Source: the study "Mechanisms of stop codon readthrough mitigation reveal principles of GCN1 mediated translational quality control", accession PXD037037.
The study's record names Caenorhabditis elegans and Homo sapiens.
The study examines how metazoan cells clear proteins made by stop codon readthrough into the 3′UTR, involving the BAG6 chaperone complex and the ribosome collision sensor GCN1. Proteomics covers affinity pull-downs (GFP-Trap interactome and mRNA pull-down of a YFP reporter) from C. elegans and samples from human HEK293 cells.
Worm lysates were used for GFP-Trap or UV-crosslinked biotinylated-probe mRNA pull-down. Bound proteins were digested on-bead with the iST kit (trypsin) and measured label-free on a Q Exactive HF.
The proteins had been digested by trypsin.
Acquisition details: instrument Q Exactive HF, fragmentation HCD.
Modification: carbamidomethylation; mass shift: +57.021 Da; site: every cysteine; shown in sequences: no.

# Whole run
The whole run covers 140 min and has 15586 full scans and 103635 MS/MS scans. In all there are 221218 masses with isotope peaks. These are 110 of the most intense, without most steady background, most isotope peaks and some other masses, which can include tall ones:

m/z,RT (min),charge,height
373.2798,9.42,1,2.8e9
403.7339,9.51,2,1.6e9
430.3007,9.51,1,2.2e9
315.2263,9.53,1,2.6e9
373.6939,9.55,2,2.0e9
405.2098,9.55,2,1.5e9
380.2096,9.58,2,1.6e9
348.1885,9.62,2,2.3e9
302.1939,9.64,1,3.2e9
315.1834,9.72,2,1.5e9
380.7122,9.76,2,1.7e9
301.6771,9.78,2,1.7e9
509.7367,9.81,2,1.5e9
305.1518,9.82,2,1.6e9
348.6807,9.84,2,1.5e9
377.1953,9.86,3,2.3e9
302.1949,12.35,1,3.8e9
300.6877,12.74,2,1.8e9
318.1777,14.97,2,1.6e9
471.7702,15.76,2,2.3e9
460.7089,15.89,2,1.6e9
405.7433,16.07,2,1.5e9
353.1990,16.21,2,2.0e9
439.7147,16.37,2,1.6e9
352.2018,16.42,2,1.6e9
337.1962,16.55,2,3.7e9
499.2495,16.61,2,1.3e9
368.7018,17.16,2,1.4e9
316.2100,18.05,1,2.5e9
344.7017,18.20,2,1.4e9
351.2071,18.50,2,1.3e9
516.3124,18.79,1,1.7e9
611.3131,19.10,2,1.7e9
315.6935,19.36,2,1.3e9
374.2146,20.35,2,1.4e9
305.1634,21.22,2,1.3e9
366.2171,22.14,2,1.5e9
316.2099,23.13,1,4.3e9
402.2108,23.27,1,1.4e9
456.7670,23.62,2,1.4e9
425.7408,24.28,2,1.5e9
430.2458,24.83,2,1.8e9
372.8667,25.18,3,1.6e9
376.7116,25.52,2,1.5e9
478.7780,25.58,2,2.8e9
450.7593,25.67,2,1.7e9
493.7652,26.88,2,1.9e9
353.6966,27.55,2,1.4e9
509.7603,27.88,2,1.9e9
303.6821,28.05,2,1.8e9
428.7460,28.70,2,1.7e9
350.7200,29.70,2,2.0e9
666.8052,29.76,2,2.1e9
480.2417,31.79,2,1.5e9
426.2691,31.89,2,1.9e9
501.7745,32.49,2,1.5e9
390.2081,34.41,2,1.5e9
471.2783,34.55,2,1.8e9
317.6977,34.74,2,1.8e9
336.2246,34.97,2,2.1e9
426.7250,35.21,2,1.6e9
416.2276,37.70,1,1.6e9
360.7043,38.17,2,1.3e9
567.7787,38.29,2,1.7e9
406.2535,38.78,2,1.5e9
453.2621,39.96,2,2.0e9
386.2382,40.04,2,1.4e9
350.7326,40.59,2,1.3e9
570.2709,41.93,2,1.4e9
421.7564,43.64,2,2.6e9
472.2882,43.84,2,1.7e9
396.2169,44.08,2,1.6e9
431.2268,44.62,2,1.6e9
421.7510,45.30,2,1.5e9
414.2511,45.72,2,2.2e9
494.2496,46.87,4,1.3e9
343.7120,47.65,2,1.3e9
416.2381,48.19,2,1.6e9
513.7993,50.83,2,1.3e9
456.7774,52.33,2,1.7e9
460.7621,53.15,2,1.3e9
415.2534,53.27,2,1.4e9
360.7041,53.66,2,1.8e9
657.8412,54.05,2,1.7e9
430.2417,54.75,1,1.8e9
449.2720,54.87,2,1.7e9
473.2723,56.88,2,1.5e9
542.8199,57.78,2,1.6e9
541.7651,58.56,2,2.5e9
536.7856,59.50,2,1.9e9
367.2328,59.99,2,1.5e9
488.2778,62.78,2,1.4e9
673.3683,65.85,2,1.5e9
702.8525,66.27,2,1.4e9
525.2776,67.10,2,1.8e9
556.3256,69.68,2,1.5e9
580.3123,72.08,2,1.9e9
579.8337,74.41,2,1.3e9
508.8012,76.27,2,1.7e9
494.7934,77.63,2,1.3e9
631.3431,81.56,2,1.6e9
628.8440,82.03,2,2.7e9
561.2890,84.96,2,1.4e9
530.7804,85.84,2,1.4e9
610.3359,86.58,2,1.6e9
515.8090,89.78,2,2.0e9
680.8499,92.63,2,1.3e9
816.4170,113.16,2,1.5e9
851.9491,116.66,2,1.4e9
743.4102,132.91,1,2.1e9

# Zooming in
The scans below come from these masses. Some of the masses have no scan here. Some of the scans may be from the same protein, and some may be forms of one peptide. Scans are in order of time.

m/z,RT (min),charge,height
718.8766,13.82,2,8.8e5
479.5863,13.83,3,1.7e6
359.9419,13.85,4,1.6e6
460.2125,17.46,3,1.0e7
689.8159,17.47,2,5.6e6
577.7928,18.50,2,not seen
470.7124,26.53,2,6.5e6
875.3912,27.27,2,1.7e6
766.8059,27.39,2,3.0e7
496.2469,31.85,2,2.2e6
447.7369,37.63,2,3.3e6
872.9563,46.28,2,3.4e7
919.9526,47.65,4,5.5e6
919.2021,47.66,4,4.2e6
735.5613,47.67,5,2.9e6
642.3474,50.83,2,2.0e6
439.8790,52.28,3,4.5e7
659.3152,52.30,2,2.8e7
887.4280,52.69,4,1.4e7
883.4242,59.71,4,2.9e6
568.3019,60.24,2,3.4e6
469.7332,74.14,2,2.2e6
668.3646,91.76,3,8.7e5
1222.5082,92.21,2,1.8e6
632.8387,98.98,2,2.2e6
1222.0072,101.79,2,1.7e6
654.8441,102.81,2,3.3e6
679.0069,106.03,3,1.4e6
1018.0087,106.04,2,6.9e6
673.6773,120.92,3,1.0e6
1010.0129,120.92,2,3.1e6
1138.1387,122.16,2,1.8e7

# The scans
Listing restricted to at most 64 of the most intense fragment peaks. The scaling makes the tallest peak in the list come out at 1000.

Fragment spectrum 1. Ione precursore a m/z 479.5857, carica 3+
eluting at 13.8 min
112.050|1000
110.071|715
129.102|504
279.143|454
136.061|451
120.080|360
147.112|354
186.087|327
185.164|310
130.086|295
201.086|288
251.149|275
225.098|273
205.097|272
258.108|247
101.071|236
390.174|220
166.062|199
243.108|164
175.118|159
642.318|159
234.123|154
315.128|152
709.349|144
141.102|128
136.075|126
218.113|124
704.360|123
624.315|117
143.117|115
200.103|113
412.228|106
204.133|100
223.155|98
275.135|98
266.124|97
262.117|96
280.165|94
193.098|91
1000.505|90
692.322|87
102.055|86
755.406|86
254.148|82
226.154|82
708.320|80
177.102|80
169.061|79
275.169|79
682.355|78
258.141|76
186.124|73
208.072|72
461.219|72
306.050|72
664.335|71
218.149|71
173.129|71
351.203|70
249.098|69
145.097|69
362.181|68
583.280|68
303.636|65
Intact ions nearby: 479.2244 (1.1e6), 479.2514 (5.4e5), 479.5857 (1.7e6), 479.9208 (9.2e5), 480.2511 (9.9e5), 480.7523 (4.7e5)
What it could be:
1) VLSHSSALTEHQK [99%]
Protein: Zinc finger protein 483 (ZNF483, Q8TF39, Homo sapiens)
Ion assignments:
101.071,imm(Q)
102.055,imm(E)
110.071,imm(H)
129.102,y1-H2O+
130.086,y1-NH3+
147.112,y1+
185.164,a2+
258.141,y2-NH3+
275.169,y2+
412.228,y3+
624.315,y5-H2O+
642.318,y5+
664.335,b7-H2O+
682.355,b7+
755.406,y6+
1000.505,y9+

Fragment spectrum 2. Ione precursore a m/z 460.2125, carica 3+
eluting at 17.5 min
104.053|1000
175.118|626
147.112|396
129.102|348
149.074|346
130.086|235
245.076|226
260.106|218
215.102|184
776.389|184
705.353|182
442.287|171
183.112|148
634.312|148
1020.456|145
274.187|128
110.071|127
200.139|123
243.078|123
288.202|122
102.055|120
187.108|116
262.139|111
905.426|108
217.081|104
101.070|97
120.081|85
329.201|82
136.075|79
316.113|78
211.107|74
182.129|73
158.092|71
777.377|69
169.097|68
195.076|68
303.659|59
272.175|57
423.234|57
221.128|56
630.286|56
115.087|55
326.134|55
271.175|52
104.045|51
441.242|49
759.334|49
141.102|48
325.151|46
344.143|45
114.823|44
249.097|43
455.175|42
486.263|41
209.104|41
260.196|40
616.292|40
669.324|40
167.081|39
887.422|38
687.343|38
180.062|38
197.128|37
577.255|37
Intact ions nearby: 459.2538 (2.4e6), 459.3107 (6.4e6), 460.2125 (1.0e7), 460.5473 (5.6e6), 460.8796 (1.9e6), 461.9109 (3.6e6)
What it could be:
1) MQVDEAASREDK [99%]
Protein: HIRA-interacting protein 3 (HIRIP3, Q9BW71, Homo sapiens)
Ion assignments:
101.070,imm(Q)
102.055,imm(E)
104.053,imm(M)
129.102,y1-H2O+
130.086,y1-NH3+
147.112,y1+
243.078,b2-NH3+
260.106,b2+
262.139,y2+
316.113,internal DEA
326.134,internal VDE-H2O
344.143,internal VDE
634.312,y5+
687.343,y6-H2O+
705.353,y6+
776.389,y7+
887.422,y8-H2O+
905.426,y8+
1020.456,y9+

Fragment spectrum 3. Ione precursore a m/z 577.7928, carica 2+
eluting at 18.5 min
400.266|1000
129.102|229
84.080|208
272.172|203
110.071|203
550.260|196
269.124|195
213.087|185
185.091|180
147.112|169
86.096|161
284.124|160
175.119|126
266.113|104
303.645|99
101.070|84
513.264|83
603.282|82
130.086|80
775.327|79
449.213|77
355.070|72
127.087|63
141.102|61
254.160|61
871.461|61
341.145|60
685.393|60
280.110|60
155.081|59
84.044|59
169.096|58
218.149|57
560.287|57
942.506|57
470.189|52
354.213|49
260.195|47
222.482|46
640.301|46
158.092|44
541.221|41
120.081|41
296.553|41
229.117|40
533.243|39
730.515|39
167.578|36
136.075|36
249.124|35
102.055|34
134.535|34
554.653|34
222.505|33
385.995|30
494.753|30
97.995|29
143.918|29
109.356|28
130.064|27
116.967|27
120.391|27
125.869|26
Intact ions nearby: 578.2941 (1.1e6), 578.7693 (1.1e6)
What it could be:
1) DPAGEAVDPRK [99%]
Protein: Zinc finger CCHC domain-containing protein 3 (ZCCHC3, Q9NUD5, Homo sapiens)
Ion assignments:
84.044,imm(E-H2O)
84.080,imm(K-NH3)
102.055,imm(E)
129.102,y1-H2O+
130.086,y1-NH3+
147.112,y1+
185.091,a2+
213.087,b2+
266.113,b3-H2O+
284.124,b3+
341.145,b4+
400.266,y3+
470.189,b5+
541.221,b6+
685.393,y6+
871.461,y8+
942.506,y9+

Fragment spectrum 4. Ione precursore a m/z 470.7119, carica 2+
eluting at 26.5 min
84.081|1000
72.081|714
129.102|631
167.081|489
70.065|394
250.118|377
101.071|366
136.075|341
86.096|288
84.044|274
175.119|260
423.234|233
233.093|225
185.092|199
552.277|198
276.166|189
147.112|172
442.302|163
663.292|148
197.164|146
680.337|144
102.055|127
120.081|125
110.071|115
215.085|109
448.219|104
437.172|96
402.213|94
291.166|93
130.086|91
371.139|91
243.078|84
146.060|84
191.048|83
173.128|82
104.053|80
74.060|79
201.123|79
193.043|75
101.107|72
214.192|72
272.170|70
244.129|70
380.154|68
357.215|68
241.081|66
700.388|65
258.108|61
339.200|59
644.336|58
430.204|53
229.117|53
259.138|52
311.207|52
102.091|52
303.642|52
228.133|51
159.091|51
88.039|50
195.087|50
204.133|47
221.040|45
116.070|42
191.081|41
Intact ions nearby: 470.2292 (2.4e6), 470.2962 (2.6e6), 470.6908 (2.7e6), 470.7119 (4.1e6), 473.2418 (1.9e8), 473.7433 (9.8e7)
What it could be:
1) EMQEFTR [98%]
Protein: HIRA-interacting protein 3 (HIRIP3, Q9BW71, Homo sapiens)
Ion assignments:
74.060,imm(T)
84.044,imm(E-H2O)
101.071,imm(Q)
102.055,a1+
104.053,imm(M)
120.081,imm(F)
175.119,y1+
233.093,a2+
243.078,b2-H2O+
259.138,y2-NH3+
276.166,y2+
371.139,b3-H2O+
423.234,y3+
552.277,y4+
680.337,y5+

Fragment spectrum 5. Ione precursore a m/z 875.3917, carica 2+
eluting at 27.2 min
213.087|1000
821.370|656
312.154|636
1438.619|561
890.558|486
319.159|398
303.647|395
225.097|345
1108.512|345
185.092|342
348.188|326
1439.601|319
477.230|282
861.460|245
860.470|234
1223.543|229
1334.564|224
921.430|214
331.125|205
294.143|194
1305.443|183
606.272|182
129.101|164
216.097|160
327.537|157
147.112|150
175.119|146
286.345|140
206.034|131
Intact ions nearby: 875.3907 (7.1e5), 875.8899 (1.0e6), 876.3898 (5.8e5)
What it could be:
1) DPVSQDSTVSQEENSK [99%]
Protein: Zinc finger protein 483 (ZNF483, Q8TF39, Homo sapiens)
Ion assignments:
129.101,y1-H2O+
147.112,y1+
185.092,a2+
213.087,b2+
216.097,internal SQ
294.143,b3-H2O+
312.154,b3+
331.125,internal SQD
348.188,y3+
477.230,y4+
606.272,y5+
821.370,y7+
1108.512,y10+
1223.543,y11+
1334.564,y12-NH3+
1438.619,y13+

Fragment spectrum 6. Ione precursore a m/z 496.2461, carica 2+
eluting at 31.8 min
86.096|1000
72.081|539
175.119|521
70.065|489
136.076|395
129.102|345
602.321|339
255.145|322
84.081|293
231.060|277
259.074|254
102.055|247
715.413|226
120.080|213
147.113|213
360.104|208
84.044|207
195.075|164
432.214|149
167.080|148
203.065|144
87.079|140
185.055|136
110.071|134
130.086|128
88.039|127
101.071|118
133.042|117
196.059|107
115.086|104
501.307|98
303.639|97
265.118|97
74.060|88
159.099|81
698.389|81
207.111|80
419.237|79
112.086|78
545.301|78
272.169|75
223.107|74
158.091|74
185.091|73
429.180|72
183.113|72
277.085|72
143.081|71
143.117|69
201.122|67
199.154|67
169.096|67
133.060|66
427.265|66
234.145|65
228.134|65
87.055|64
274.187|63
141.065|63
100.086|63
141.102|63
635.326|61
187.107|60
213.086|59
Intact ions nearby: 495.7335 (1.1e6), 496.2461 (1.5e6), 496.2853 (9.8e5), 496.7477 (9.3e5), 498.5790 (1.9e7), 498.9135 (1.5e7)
What it could be:
1) EM[Oxidation]IGLQER [99%]
Protein: Afadin- and alpha-actinin-binding protein (SSX2IP, Q9Y2D8, Homo sapiens)
Ion assignments:
84.044,imm(E-H2O)
86.096,imm(L/I)
101.071,imm(Q)
102.055,a1+
112.086,imm(R-NH3)
158.091,y1-NH3+
175.119,y1+
213.086,b2-CH4SO+
259.074,b2-H2O+
277.085,b2+
429.180,b4-H2O+
432.214,y3+
545.301,y4+
602.321,y5+
698.389,y6-NH3+
715.413,y6+

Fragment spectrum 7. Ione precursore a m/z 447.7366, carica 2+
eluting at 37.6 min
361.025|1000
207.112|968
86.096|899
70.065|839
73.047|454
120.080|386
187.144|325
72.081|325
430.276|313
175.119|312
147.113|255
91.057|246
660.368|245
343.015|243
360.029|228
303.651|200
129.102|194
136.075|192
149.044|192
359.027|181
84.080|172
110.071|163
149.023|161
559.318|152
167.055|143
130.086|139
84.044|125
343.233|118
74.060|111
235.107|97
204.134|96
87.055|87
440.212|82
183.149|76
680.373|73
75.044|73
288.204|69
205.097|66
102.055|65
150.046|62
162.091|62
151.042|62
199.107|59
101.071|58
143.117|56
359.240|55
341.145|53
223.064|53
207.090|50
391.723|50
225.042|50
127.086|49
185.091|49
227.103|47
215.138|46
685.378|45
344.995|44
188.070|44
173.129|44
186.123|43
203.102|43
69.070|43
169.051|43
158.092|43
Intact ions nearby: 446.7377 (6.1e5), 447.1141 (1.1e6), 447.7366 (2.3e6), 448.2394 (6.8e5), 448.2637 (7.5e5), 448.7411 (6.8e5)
What it could be:
1) SFTEAAIR [99%]
Protein: Afadin- and alpha-actinin-binding protein (SSX2IP, Q9Y2D8, Homo sapiens)
Ion assignments:
74.060,imm(T)
84.044,imm(E-H2O)
86.096,imm(L/I)
102.055,imm(E)
120.080,imm(F)
158.092,y1-NH3+
175.119,y1+
207.112,a2+
235.107,b2+
288.204,y2+
359.240,y3+
430.276,y4+
559.318,y5+
660.368,y6+

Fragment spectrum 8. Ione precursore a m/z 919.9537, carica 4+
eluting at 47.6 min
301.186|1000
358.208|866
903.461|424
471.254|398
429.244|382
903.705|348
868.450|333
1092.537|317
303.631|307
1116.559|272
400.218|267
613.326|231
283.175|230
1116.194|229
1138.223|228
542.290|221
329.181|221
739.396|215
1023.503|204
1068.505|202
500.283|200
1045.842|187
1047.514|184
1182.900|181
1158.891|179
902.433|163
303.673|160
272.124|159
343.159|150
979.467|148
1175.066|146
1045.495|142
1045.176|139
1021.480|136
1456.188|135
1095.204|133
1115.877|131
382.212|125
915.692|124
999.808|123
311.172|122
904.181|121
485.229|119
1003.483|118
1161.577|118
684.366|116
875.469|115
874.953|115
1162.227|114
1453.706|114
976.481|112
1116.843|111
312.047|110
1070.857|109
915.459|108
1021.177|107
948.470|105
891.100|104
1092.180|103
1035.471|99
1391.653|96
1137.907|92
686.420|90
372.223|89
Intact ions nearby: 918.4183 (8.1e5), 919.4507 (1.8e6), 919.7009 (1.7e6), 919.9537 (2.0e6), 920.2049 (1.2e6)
What it could be:
1) KAEAAAAAM[Oxidation]ATPARPGEAEDAAERPLQDEPAAAAGPGK isolated at M+3 [90%]
Protein: Zinc finger CCHC domain-containing protein 3 (ZCCHC3, Q9NUD5, Homo sapiens)
Ion assignments:
272.124,internal AEA
283.175,y3-H2O+
301.186,y3+
311.172,b3-H2O+
329.181,b3+
343.159,internal AEAA
358.208,y4+
372.223,a4+
382.212,b4-H2O+
400.218,b4+
429.244,y5+
471.254,b5+
500.283,y6+
542.290,b6+
613.326,b7+
684.366,b8+
739.396,y9+
868.450,y10+
874.953,y18++
891.100,y27+++
902.433,b10+
948.470,y29+++
1003.483,b11+
1021.177,y31+++
1023.503,y21-H2O++
1068.505,y33+++
1092.180,y34+++
1115.877,y35+++
1158.891,y36+++

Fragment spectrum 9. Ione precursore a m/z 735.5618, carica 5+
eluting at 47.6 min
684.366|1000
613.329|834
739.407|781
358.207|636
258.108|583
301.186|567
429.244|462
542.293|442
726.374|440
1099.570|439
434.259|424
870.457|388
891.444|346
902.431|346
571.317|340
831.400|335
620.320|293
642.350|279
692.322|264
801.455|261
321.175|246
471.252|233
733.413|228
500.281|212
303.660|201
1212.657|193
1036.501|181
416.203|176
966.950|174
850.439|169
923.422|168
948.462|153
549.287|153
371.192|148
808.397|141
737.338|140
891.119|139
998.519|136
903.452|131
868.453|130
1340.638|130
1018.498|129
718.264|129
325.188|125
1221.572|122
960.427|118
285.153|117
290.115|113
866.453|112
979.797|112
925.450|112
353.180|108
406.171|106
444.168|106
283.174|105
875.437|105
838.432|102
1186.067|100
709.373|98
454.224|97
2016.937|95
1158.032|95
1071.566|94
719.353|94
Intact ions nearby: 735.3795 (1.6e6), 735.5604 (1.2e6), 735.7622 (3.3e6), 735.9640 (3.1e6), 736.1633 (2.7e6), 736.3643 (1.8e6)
What it could be:
1) KAEAAAAAM[Oxidation]ATPARPGEAEDAAERPLQDEPAAAAGPGK [90%]
Protein: Zinc finger CCHC domain-containing protein 3 (ZCCHC3, Q9NUD5, Homo sapiens)
Ion assignments:
258.108,internal GEA
283.174,y3-H2O+
285.153,internal AAAA
290.115,internal AAM[Oxidation]
301.186,y3+
358.207,y4+
416.203,b9++
429.244,y5+
454.224,b5-NH3+
471.252,b5+
500.281,y6+
542.293,b6+
571.317,y7+
613.329,b7+
642.350,y8+
684.366,b8+
739.407,y9+
831.400,b9+
838.432,b10-CH4SO+
850.439,y10-H2O+
868.453,y10+
902.431,b10+
948.462,y29+++

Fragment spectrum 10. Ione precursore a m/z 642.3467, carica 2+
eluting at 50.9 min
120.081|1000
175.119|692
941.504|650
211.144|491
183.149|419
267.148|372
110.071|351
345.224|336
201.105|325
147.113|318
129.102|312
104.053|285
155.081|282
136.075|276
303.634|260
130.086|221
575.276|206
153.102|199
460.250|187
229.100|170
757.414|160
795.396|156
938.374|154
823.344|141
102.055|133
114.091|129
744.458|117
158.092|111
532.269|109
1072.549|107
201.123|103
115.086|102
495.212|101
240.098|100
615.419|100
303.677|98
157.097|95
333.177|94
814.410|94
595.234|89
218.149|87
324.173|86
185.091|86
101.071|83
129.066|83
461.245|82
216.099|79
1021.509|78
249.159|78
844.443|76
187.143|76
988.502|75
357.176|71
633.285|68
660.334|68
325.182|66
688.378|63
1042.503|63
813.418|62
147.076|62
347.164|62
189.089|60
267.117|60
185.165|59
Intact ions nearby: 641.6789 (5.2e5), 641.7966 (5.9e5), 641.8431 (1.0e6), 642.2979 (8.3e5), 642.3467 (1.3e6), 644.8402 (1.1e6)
What it could be:
1) LPMPSPERLDK isolated at M+1 [99%]
Protein: Large ribosomal subunit protein uL29m (MRPL47, Q9HD33, Homo sapiens)
Ion assignments:
102.055,imm(E)
104.053,imm(M)
129.102,y1-H2O+
130.086,y1-NH3+
147.113,y1+
183.149,a2+
211.144,b2+
324.173,b3-H2O+
757.414,y6+
844.443,y7+
941.504,y8+
1072.549,y9+

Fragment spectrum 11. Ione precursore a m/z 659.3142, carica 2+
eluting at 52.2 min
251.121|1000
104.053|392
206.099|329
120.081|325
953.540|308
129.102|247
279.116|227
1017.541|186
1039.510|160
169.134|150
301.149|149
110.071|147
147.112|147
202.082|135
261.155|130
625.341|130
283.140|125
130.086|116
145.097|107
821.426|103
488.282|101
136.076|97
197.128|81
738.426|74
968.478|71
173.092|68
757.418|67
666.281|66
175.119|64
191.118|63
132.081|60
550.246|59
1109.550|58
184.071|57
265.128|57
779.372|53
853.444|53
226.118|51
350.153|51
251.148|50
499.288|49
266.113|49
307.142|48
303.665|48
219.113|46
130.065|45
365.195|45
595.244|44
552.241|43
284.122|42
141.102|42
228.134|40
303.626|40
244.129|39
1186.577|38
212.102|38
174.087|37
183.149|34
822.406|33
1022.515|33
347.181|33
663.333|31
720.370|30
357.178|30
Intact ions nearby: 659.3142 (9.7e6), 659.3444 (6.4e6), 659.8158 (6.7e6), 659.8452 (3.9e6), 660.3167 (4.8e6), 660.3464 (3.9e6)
What it could be:
1) MFADDLHNLNK [99%]
Protein: Large ribosomal subunit protein mL51 (MRPL51, Q4U2R6, Homo sapiens)
Ion assignments:
104.053,imm(M)
110.071,imm(H)
120.081,imm(F)
129.102,y1-H2O+
130.086,y1-NH3+
147.112,y1+
191.118,internal FA-CO
219.113,internal FA
228.134,internal NL
244.129,y2-NH3+
251.121,a2+
251.148,internal LH
261.155,y2+
279.116,b2+
350.153,b3+
365.195,internal LHN
488.282,y4+
625.341,y5+
738.426,y6+
853.444,y7+
968.478,y8+
1039.510,y9+
1186.577,y10+

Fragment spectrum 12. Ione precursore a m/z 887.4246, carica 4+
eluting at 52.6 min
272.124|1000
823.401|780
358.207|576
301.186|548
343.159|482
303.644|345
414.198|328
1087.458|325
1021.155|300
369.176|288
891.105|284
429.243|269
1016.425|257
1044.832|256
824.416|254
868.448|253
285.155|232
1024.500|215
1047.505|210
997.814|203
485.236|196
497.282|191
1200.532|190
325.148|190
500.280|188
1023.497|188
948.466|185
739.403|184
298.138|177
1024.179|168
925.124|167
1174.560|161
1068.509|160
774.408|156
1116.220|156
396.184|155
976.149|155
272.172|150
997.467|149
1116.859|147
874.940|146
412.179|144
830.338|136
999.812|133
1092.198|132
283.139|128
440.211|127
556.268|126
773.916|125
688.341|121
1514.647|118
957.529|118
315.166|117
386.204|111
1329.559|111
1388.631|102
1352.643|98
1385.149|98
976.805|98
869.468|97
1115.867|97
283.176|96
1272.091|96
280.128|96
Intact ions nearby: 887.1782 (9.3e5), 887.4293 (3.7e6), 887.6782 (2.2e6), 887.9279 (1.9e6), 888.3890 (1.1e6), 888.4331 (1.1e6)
What it could be:
1) AEAAAAAM[Oxidation]ATPARPGEAEDAAERPLQDEPAAAAGPGK isolated at M+1 [20%]
2) AEAAAAAM[Oxidation]ATPAR[Deamidated]PGEAEDAAERPLQDEPAAAAGPGK [5%]
3) AEAAAAAM[Oxidation]ATPARPGEAEDAAER[Deamidated]PLQDEPAAAAGPGK [5%]
Protein: Zinc finger CCHC domain-containing protein 3 (ZCCHC3, Q9NUD5, Homo sapiens), if the peptide is right
Ion assignments under the best match:
272.124,b3+
280.128,internal EPA-H2O
283.139,internal AGPG
283.176,y3-H2O+
285.155,internal AAAA
298.138,internal EPA
301.186,y3+
315.166,a4+
325.148,b4-H2O+
343.159,b4+
358.207,y4+
369.176,internal EPAA
386.204,a5+
396.184,b5-H2O+
414.198,b5+
429.243,y5+
485.236,b6+
500.280,y6+
556.268,b7+
739.403,y9+
868.448,y10+
874.940,y18++
891.105,y27+++
948.466,y29+++
997.467,y30+++
1021.155,y31+++
1023.497,y21-H2O++
1044.832,y32+++
1068.509,y33+++
1092.198,y34+++
1115.867,y35+++

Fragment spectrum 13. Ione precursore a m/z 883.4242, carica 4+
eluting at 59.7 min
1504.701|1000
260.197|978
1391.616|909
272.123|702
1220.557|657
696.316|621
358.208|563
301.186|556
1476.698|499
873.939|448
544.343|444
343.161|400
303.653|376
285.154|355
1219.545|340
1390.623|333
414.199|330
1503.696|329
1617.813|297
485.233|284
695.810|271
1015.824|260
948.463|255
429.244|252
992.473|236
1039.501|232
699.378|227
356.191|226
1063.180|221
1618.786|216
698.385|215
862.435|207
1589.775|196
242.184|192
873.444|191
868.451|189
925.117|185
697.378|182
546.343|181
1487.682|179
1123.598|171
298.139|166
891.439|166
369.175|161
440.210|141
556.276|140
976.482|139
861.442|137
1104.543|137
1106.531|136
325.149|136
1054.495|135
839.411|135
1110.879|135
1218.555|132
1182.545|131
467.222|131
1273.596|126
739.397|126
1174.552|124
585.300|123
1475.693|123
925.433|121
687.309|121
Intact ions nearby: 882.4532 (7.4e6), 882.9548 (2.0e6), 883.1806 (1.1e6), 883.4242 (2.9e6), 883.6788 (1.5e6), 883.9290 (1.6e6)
What it could be:
1) AEAAAAAMATPARPGEAEDAAER[Deamidated]PLQDEPAAAAGPGK [25%]
2) AEAAAAAMATPARPGEAEDAAERPLQ[Deamidated]DEPAAAAGPGK [10%]
Protein: Zinc finger CCHC domain-containing protein 3 (ZCCHC3, Q9NUD5, Homo sapiens), if the peptide is right
Ion assignments under the best match:
272.123,b3+
285.154,internal AAAA
298.139,internal EPA
301.186,y3+
325.149,b4-H2O+
343.161,b4+
358.208,y4+
369.175,internal EPAA
414.199,b5+
429.244,y5+
467.222,b6-H2O+
485.233,b6+
556.276,b7+
687.309,b8+
739.397,y9+
868.451,y10+
891.439,y27+++
925.117,y28+++
992.473,y30+++
1110.879,y35+++
1174.552,y24++
1589.775,y16-H2O+

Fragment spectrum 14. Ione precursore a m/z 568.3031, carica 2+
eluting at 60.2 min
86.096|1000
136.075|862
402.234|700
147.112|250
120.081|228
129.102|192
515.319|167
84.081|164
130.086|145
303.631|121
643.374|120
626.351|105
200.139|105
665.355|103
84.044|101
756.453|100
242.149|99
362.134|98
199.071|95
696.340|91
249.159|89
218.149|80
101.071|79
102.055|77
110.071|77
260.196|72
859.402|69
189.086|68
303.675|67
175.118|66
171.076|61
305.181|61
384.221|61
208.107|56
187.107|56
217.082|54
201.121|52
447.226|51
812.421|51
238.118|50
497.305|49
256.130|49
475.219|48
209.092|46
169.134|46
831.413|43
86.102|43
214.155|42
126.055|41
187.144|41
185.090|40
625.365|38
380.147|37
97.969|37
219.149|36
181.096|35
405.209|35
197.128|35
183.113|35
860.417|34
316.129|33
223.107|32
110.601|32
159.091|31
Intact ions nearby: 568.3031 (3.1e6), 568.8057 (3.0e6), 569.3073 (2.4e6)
What it could be:
1) ESYLQIPSAK [99%]
Protein: Slit homolog 2 protein (SLIT2, O94813, Homo sapiens)
Ion assignments:
84.044,imm(E-H2O)
84.081,imm(K-NH3)
86.096,imm(L/I)
101.071,imm(Q)
102.055,a1+
129.102,y1-H2O+
130.086,y1-NH3+
136.075,imm(Y)
147.112,y1+
185.090,internal PS
189.086,a2+
199.071,b2-H2O+
200.139,y2-H2O+
201.121,y2-NH3+
214.155,internal LQ-CO
217.082,b2+
218.149,y2+
238.118,internal PSA-H2O
242.149,internal LQ
249.159,y5-H2O++
256.130,internal PSA
305.181,y3+
362.134,b3-H2O+
380.147,b3+
384.221,y4-H2O+
402.234,y4+
405.209,internal YLQ
475.219,b4-H2O+
497.305,y5-H2O+
515.319,y5+
625.365,y6-H2O+
626.351,y6-NH3+
643.374,y6+
756.453,y7+
831.413,b7+

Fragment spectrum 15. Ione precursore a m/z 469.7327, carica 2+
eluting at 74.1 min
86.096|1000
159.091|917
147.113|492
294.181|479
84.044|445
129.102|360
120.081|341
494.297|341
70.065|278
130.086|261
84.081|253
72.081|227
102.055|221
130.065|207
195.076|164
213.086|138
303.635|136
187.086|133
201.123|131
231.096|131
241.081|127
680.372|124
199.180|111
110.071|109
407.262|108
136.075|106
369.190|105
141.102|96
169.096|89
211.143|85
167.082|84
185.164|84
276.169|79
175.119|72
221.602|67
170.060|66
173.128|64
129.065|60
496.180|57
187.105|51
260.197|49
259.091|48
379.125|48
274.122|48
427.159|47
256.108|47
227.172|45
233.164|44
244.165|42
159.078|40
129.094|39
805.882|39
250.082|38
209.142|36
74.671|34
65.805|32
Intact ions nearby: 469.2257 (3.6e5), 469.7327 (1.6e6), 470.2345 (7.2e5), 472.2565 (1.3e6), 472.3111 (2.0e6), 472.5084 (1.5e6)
What it could be:
1) EEWSLFK [99%]
Protein: Afadin- and alpha-actinin-binding protein (SSX2IP, Q9Y2D8, Homo sapiens)
Ion assignments:
84.044,imm(E-H2O)
84.081,imm(K-NH3)
86.096,imm(L/I)
102.055,a1+
120.081,imm(F)
129.102,y1-H2O+
130.086,y1-NH3+
147.113,y1+
159.091,imm(W)
173.128,internal SL-CO
201.123,internal SL
231.096,a2+
241.081,b2-H2O+
259.091,b2+
276.169,y2-H2O+
294.181,y2+
407.262,y3+
427.159,b3-H2O+
494.297,y4+
680.372,y5+

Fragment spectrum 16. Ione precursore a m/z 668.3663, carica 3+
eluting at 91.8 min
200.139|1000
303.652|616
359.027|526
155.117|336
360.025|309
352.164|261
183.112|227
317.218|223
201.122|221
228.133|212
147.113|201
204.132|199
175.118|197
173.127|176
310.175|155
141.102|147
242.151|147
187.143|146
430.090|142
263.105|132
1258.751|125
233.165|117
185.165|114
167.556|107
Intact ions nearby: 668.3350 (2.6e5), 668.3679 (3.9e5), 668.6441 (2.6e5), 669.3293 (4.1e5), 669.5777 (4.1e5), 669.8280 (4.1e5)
What it could be: unknown

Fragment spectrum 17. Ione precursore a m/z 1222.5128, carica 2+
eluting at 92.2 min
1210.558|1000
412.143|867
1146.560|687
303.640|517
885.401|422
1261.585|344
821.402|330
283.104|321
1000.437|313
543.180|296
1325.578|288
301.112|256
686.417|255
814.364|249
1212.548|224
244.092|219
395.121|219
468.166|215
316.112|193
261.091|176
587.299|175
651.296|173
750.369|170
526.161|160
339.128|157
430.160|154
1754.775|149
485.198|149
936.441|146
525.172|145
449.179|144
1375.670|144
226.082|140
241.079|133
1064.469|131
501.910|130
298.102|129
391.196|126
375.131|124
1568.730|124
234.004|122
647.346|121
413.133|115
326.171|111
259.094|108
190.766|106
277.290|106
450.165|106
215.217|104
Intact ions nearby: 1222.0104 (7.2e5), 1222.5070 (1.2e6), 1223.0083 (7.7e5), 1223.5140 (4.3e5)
What it could be:
1) EGNEMEGEELDPLDAYM[Oxidation]EEVK isolated at M+1 [90%]
Protein: Probable ATP-dependent RNA helicase DDX46 (DDX46, Q7L014, Homo sapiens)
Ion assignments:
283.104,b3-H2O+
298.102,internal EGE-H2O
301.112,b3+
316.112,internal EGE
326.171,internal LDP
375.131,internal NEM
412.143,b4-H2O+
413.133,b4-NH3+
430.160,b4+
543.180,b5-H2O+
587.299,y5-CH4SO+
651.296,y5+
750.369,y6-CH4SO+
814.364,y6+
821.402,y7-CH4SO+
885.401,y7+
1000.437,y8+
1146.560,y10-CH4SO+
1210.558,y10+
1261.585,y11-CH4SO+
1325.578,y11+

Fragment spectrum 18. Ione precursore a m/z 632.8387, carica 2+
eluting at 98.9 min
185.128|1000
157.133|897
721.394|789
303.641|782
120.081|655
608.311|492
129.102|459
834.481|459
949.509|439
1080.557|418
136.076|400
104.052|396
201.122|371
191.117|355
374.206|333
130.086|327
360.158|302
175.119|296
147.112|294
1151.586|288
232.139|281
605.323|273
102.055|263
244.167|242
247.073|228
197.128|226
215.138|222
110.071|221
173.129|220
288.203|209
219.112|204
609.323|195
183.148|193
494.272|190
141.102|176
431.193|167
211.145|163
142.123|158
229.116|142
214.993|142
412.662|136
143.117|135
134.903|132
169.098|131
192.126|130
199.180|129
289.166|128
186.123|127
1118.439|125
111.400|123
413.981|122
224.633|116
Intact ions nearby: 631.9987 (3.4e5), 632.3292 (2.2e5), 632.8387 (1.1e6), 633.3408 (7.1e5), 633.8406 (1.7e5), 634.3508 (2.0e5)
What it could be:
1) IAMDILNYVGR [99%]
Protein: Afadin- and alpha-actinin-binding protein (SSX2IP, Q9Y2D8, Homo sapiens)
Ion assignments:
104.052,imm(M)
136.076,imm(Y)
157.133,a2+
175.119,y1+
185.128,b2+
201.122,internal DI-CO
229.116,internal DI
232.139,y2+
247.073,internal MD
360.158,internal MDI
431.193,b4+
494.272,y4+
608.311,y5+
721.394,y6+
834.481,y7+
949.509,y8+
1080.557,y9+
1151.586,y10+

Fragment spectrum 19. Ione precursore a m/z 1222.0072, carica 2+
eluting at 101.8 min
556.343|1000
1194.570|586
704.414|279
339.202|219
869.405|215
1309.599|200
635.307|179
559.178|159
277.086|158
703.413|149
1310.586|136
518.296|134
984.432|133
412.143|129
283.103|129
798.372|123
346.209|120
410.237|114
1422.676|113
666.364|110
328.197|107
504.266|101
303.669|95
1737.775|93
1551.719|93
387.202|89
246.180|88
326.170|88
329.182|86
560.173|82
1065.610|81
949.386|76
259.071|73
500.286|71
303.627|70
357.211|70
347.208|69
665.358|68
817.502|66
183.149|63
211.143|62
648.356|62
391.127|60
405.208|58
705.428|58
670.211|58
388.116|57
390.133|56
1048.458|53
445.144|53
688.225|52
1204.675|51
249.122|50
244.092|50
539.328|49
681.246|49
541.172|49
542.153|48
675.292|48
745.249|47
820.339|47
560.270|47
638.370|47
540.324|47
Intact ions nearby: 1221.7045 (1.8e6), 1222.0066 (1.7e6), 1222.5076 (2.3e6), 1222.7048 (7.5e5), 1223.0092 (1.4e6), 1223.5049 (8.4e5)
What it could be:
1) EGNEM[Oxidation]EGEELDPLDAYMEEVK [99%]
Protein: Probable ATP-dependent RNA helicase DDX46 (DDX46, Q7L014, Homo sapiens)
Ion assignments:
246.180,y2+
283.103,b3-H2O+
326.170,internal LDP
357.211,y3-H2O+
390.133,internal MEE
391.127,internal NEM[Oxidation]
412.143,b4-H2O+
504.266,y4+
559.178,b5-H2O+
560.270,internal PLDAY
635.307,y5+
688.225,b6-H2O+
745.249,b7-H2O+
798.372,y6+
869.405,y7+
984.432,y8+
1194.570,y10+
1309.599,y11+
1422.676,y12+
1551.719,y13+
1737.775,y15+

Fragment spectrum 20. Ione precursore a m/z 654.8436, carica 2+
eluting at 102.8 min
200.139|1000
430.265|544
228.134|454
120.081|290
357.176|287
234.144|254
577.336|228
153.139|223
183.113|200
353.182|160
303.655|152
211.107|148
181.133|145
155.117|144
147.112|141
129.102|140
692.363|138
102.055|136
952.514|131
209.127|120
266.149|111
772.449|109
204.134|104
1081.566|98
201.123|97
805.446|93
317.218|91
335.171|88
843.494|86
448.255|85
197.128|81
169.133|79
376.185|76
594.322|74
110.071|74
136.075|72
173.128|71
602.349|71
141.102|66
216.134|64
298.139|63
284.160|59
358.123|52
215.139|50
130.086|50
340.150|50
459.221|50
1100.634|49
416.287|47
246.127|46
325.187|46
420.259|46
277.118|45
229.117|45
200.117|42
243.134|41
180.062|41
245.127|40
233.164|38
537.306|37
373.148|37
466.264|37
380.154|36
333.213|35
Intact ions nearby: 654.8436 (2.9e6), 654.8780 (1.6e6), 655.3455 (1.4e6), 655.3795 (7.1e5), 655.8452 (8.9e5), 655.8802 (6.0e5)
What it could be:
1) NLEFLDFPVSK [99%]
Protein: Zinc finger protein 483 (ZNF483, Q8TF39, Homo sapiens)
Ion assignments:
102.055,imm(E)
120.081,imm(F)
129.102,y1-H2O+
130.086,y1-NH3+
147.112,y1+
169.133,internal PV-CO
197.128,internal PV
200.139,a2+
201.123,internal LD-CO
211.107,b2-NH3+
215.139,internal LE-CO
216.134,y2-H2O+
228.134,b2+
229.117,internal LD
234.144,y2+
243.134,internal LE
245.127,internal FP
266.149,internal PVS-H2O
277.118,internal EF
284.160,internal PVS
333.213,y3+
340.150,b3-NH3+
357.176,b3+
376.185,internal FLD
430.265,y4+
459.221,internal DFPV
577.336,y5+
692.363,y6+
805.446,y7+
952.514,y8+
1081.566,y9+

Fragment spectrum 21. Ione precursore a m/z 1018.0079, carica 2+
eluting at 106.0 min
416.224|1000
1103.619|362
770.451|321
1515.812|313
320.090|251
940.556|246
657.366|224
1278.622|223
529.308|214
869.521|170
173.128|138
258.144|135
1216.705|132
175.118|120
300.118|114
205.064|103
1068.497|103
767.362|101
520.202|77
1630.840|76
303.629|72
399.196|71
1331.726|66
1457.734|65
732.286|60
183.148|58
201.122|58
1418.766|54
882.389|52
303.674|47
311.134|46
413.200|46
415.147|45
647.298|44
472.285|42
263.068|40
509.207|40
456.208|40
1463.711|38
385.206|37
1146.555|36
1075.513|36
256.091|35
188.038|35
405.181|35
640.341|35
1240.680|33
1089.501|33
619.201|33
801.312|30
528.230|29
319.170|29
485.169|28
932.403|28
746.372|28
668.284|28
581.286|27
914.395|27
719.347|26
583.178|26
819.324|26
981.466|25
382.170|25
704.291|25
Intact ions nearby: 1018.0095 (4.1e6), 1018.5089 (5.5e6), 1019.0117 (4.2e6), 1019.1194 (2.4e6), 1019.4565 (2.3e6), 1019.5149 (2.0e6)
What it could be:
1) SIGM[Oxidation]DPSDIYAVIQIPGSR [99%]
Protein: Zinc finger CCHC domain-containing protein 3 (ZCCHC3, Q9NUD5, Homo sapiens)
Ion assignments:
173.128,a2+
175.118,y1+
201.122,b2+
205.064,internal GM[Oxidation]
258.144,b3+
263.068,internal M[Oxidation]D
300.118,internal DPS
319.170,y3+
320.090,internal GM[Oxidation]D
399.196,y4-NH3+
405.181,b4+
413.200,internal PSDI
415.147,internal DPSD
416.224,y4+
456.208,b5-CH4SO+
520.202,b5+
529.308,y5+
640.341,y6-NH3+
647.298,internal PSDIYA
657.366,y6+
704.291,b7+
770.451,y7+
801.312,b8-H2O+
819.324,b8+
869.521,y8+
914.395,b9-H2O+
932.403,b9+
940.556,y9+
1103.619,y10+
1216.705,y11+
1331.726,y12+
1418.766,y13+
1515.812,y14+
1630.840,y15+

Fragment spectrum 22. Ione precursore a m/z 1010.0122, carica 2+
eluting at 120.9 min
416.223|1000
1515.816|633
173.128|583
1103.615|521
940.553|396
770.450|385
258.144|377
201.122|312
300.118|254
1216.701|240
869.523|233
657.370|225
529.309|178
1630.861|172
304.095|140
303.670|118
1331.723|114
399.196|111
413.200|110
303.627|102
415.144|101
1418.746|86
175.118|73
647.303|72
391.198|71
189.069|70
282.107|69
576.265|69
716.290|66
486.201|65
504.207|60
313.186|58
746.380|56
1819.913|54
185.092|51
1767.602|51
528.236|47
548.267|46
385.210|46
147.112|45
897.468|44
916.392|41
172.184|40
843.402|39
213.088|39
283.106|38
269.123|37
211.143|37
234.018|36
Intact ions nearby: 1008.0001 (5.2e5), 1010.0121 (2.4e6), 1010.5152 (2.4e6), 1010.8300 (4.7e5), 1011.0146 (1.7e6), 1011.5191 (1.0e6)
Relative to scan 21, the neutral mass is about 15.99 Da lighter. Recurring here: that scan's y7+, y8+, y9+, y10+, y11+, y12+, y13+ and y14+. Shifted by that mass: that scan's b5+ to 504.207, b9+ to 916.392.
What it could be:
1) SIGMDPSDIYAVIQIPGSR [99%]
Protein: Zinc finger CCHC domain-containing protein 3 (ZCCHC3, Q9NUD5, Homo sapiens)
Ion assignments:
173.128,a2+
175.118,y1+
185.092,internal PS
189.069,internal GM
201.122,b2+
211.143,internal IP
213.088,internal DP
258.144,b3+
282.107,internal DPS-H2O
300.118,internal DPS
304.095,internal GMD
399.196,y4-NH3+
413.200,internal PSDI
415.144,internal DPSD
416.223,y4+
486.201,b5-H2O+
504.207,b5+
529.309,y5+
576.265,internal PSDIY
647.303,internal PSDIYA
657.370,y6+
770.450,y7+
869.523,y8+
916.392,b9+
940.553,y9+
1103.615,y10+
1216.701,y11+
1331.723,y12+
1418.746,y13+
1515.816,y14+

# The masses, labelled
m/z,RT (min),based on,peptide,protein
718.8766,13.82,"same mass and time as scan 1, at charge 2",VLSHSSALTEHQK,ZNF483
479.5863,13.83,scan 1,VLSHSSALTEHQK,ZNF483
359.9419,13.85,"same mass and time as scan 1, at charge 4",VLSHSSALTEHQK,ZNF483
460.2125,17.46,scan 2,MQVDEAASREDK,HIRIP3
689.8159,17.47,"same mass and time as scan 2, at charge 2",MQVDEAASREDK,HIRIP3
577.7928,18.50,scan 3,DPAGEAVDPRK,ZCCHC3
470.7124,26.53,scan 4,EMQEFTR,HIRIP3
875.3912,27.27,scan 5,DPVSQDSTVSQEENSK,ZNF483
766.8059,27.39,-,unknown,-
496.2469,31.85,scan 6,EM[Oxidation]IGLQER,SSX2IP
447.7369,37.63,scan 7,SFTEAAIR,SSX2IP
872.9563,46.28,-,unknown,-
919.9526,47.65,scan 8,KAEAAAAAM[Oxidation]ATPARPGEAEDAAERPLQDEPAAAAGPGK isolated at M+3,ZCCHC3
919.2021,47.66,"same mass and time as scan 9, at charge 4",KAEAAAAAM[Oxidation]ATPARPGEAEDAAERPLQDEPAAAAGPGK,ZCCHC3
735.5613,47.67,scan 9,KAEAAAAAM[Oxidation]ATPARPGEAEDAAERPLQDEPAAAAGPGK,ZCCHC3
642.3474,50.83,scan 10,LPMPSPERLDK isolated at M+1,MRPL47
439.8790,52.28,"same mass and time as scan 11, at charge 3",MFADDLHNLNK,MRPL51
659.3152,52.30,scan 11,MFADDLHNLNK,MRPL51
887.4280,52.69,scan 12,AEAAAAAM[Oxidation]ATPARPGEAEDAAERPLQDEPAAAAGPGK isolated at M+1 (only a guess),"ZCCHC3, if the peptide is right"
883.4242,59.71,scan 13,AEAAAAAMATPARPGEAEDAAER[Deamidated]PLQDEPAAAAGPGK (only a guess),"ZCCHC3, if the peptide is right"
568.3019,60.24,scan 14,ESYLQIPSAK,SLIT2
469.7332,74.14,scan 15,EEWSLFK,SSX2IP
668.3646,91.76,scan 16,unknown,-
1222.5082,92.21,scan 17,EGNEMEGEELDPLDAYM[Oxidation]EEVK isolated at M+1,DDX46
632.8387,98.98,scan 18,IAMDILNYVGR,SSX2IP
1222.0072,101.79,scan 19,EGNEM[Oxidation]EGEELDPLDAYMEEVK,DDX46
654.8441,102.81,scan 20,NLEFLDFPVSK,ZNF483
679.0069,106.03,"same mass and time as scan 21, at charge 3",SIGM[Oxidation]DPSDIYAVIQIPGSR,ZCCHC3
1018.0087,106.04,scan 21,SIGM[Oxidation]DPSDIYAVIQIPGSR,ZCCHC3
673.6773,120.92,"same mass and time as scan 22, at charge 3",SIGMDPSDIYAVIQIPGSR,ZCCHC3
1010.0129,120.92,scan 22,SIGMDPSDIYAVIQIPGSR,ZCCHC3
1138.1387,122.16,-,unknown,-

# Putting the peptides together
- Scans 1, 5 and 20: 3 peptides of Zinc finger protein 483 (ZNF483, Q8TF39, Homo sapiens). These scans cover residues 138-153, 205-215 and 367-379 of its 744 residues.
- Scans 2 and 4: 2 peptides of HIRA-interacting protein 3 (HIRIP3, Q9BW71, Homo sapiens). These scans cover residues 6-12 and 61-72 of its 556 residues.
- Scans 3, 8, 9, 21 and 22: 3 peptides of Zinc finger CCHC domain-containing protein 3 (ZCCHC3, Q9NUD5, Homo sapiens). These scans cover residues 103-113, 125-162 and 192-210 of its 403 residues. Scans 12 and 13 may belong here too.
- Scans 6, 7, 15 and 18: 4 peptides of Afadin- and alpha-actinin-binding protein (SSX2IP, Q9Y2D8, Homo sapiens). These scans cover residues 151-158, 224-234, 434-440 and 452-459 of its 614 residues.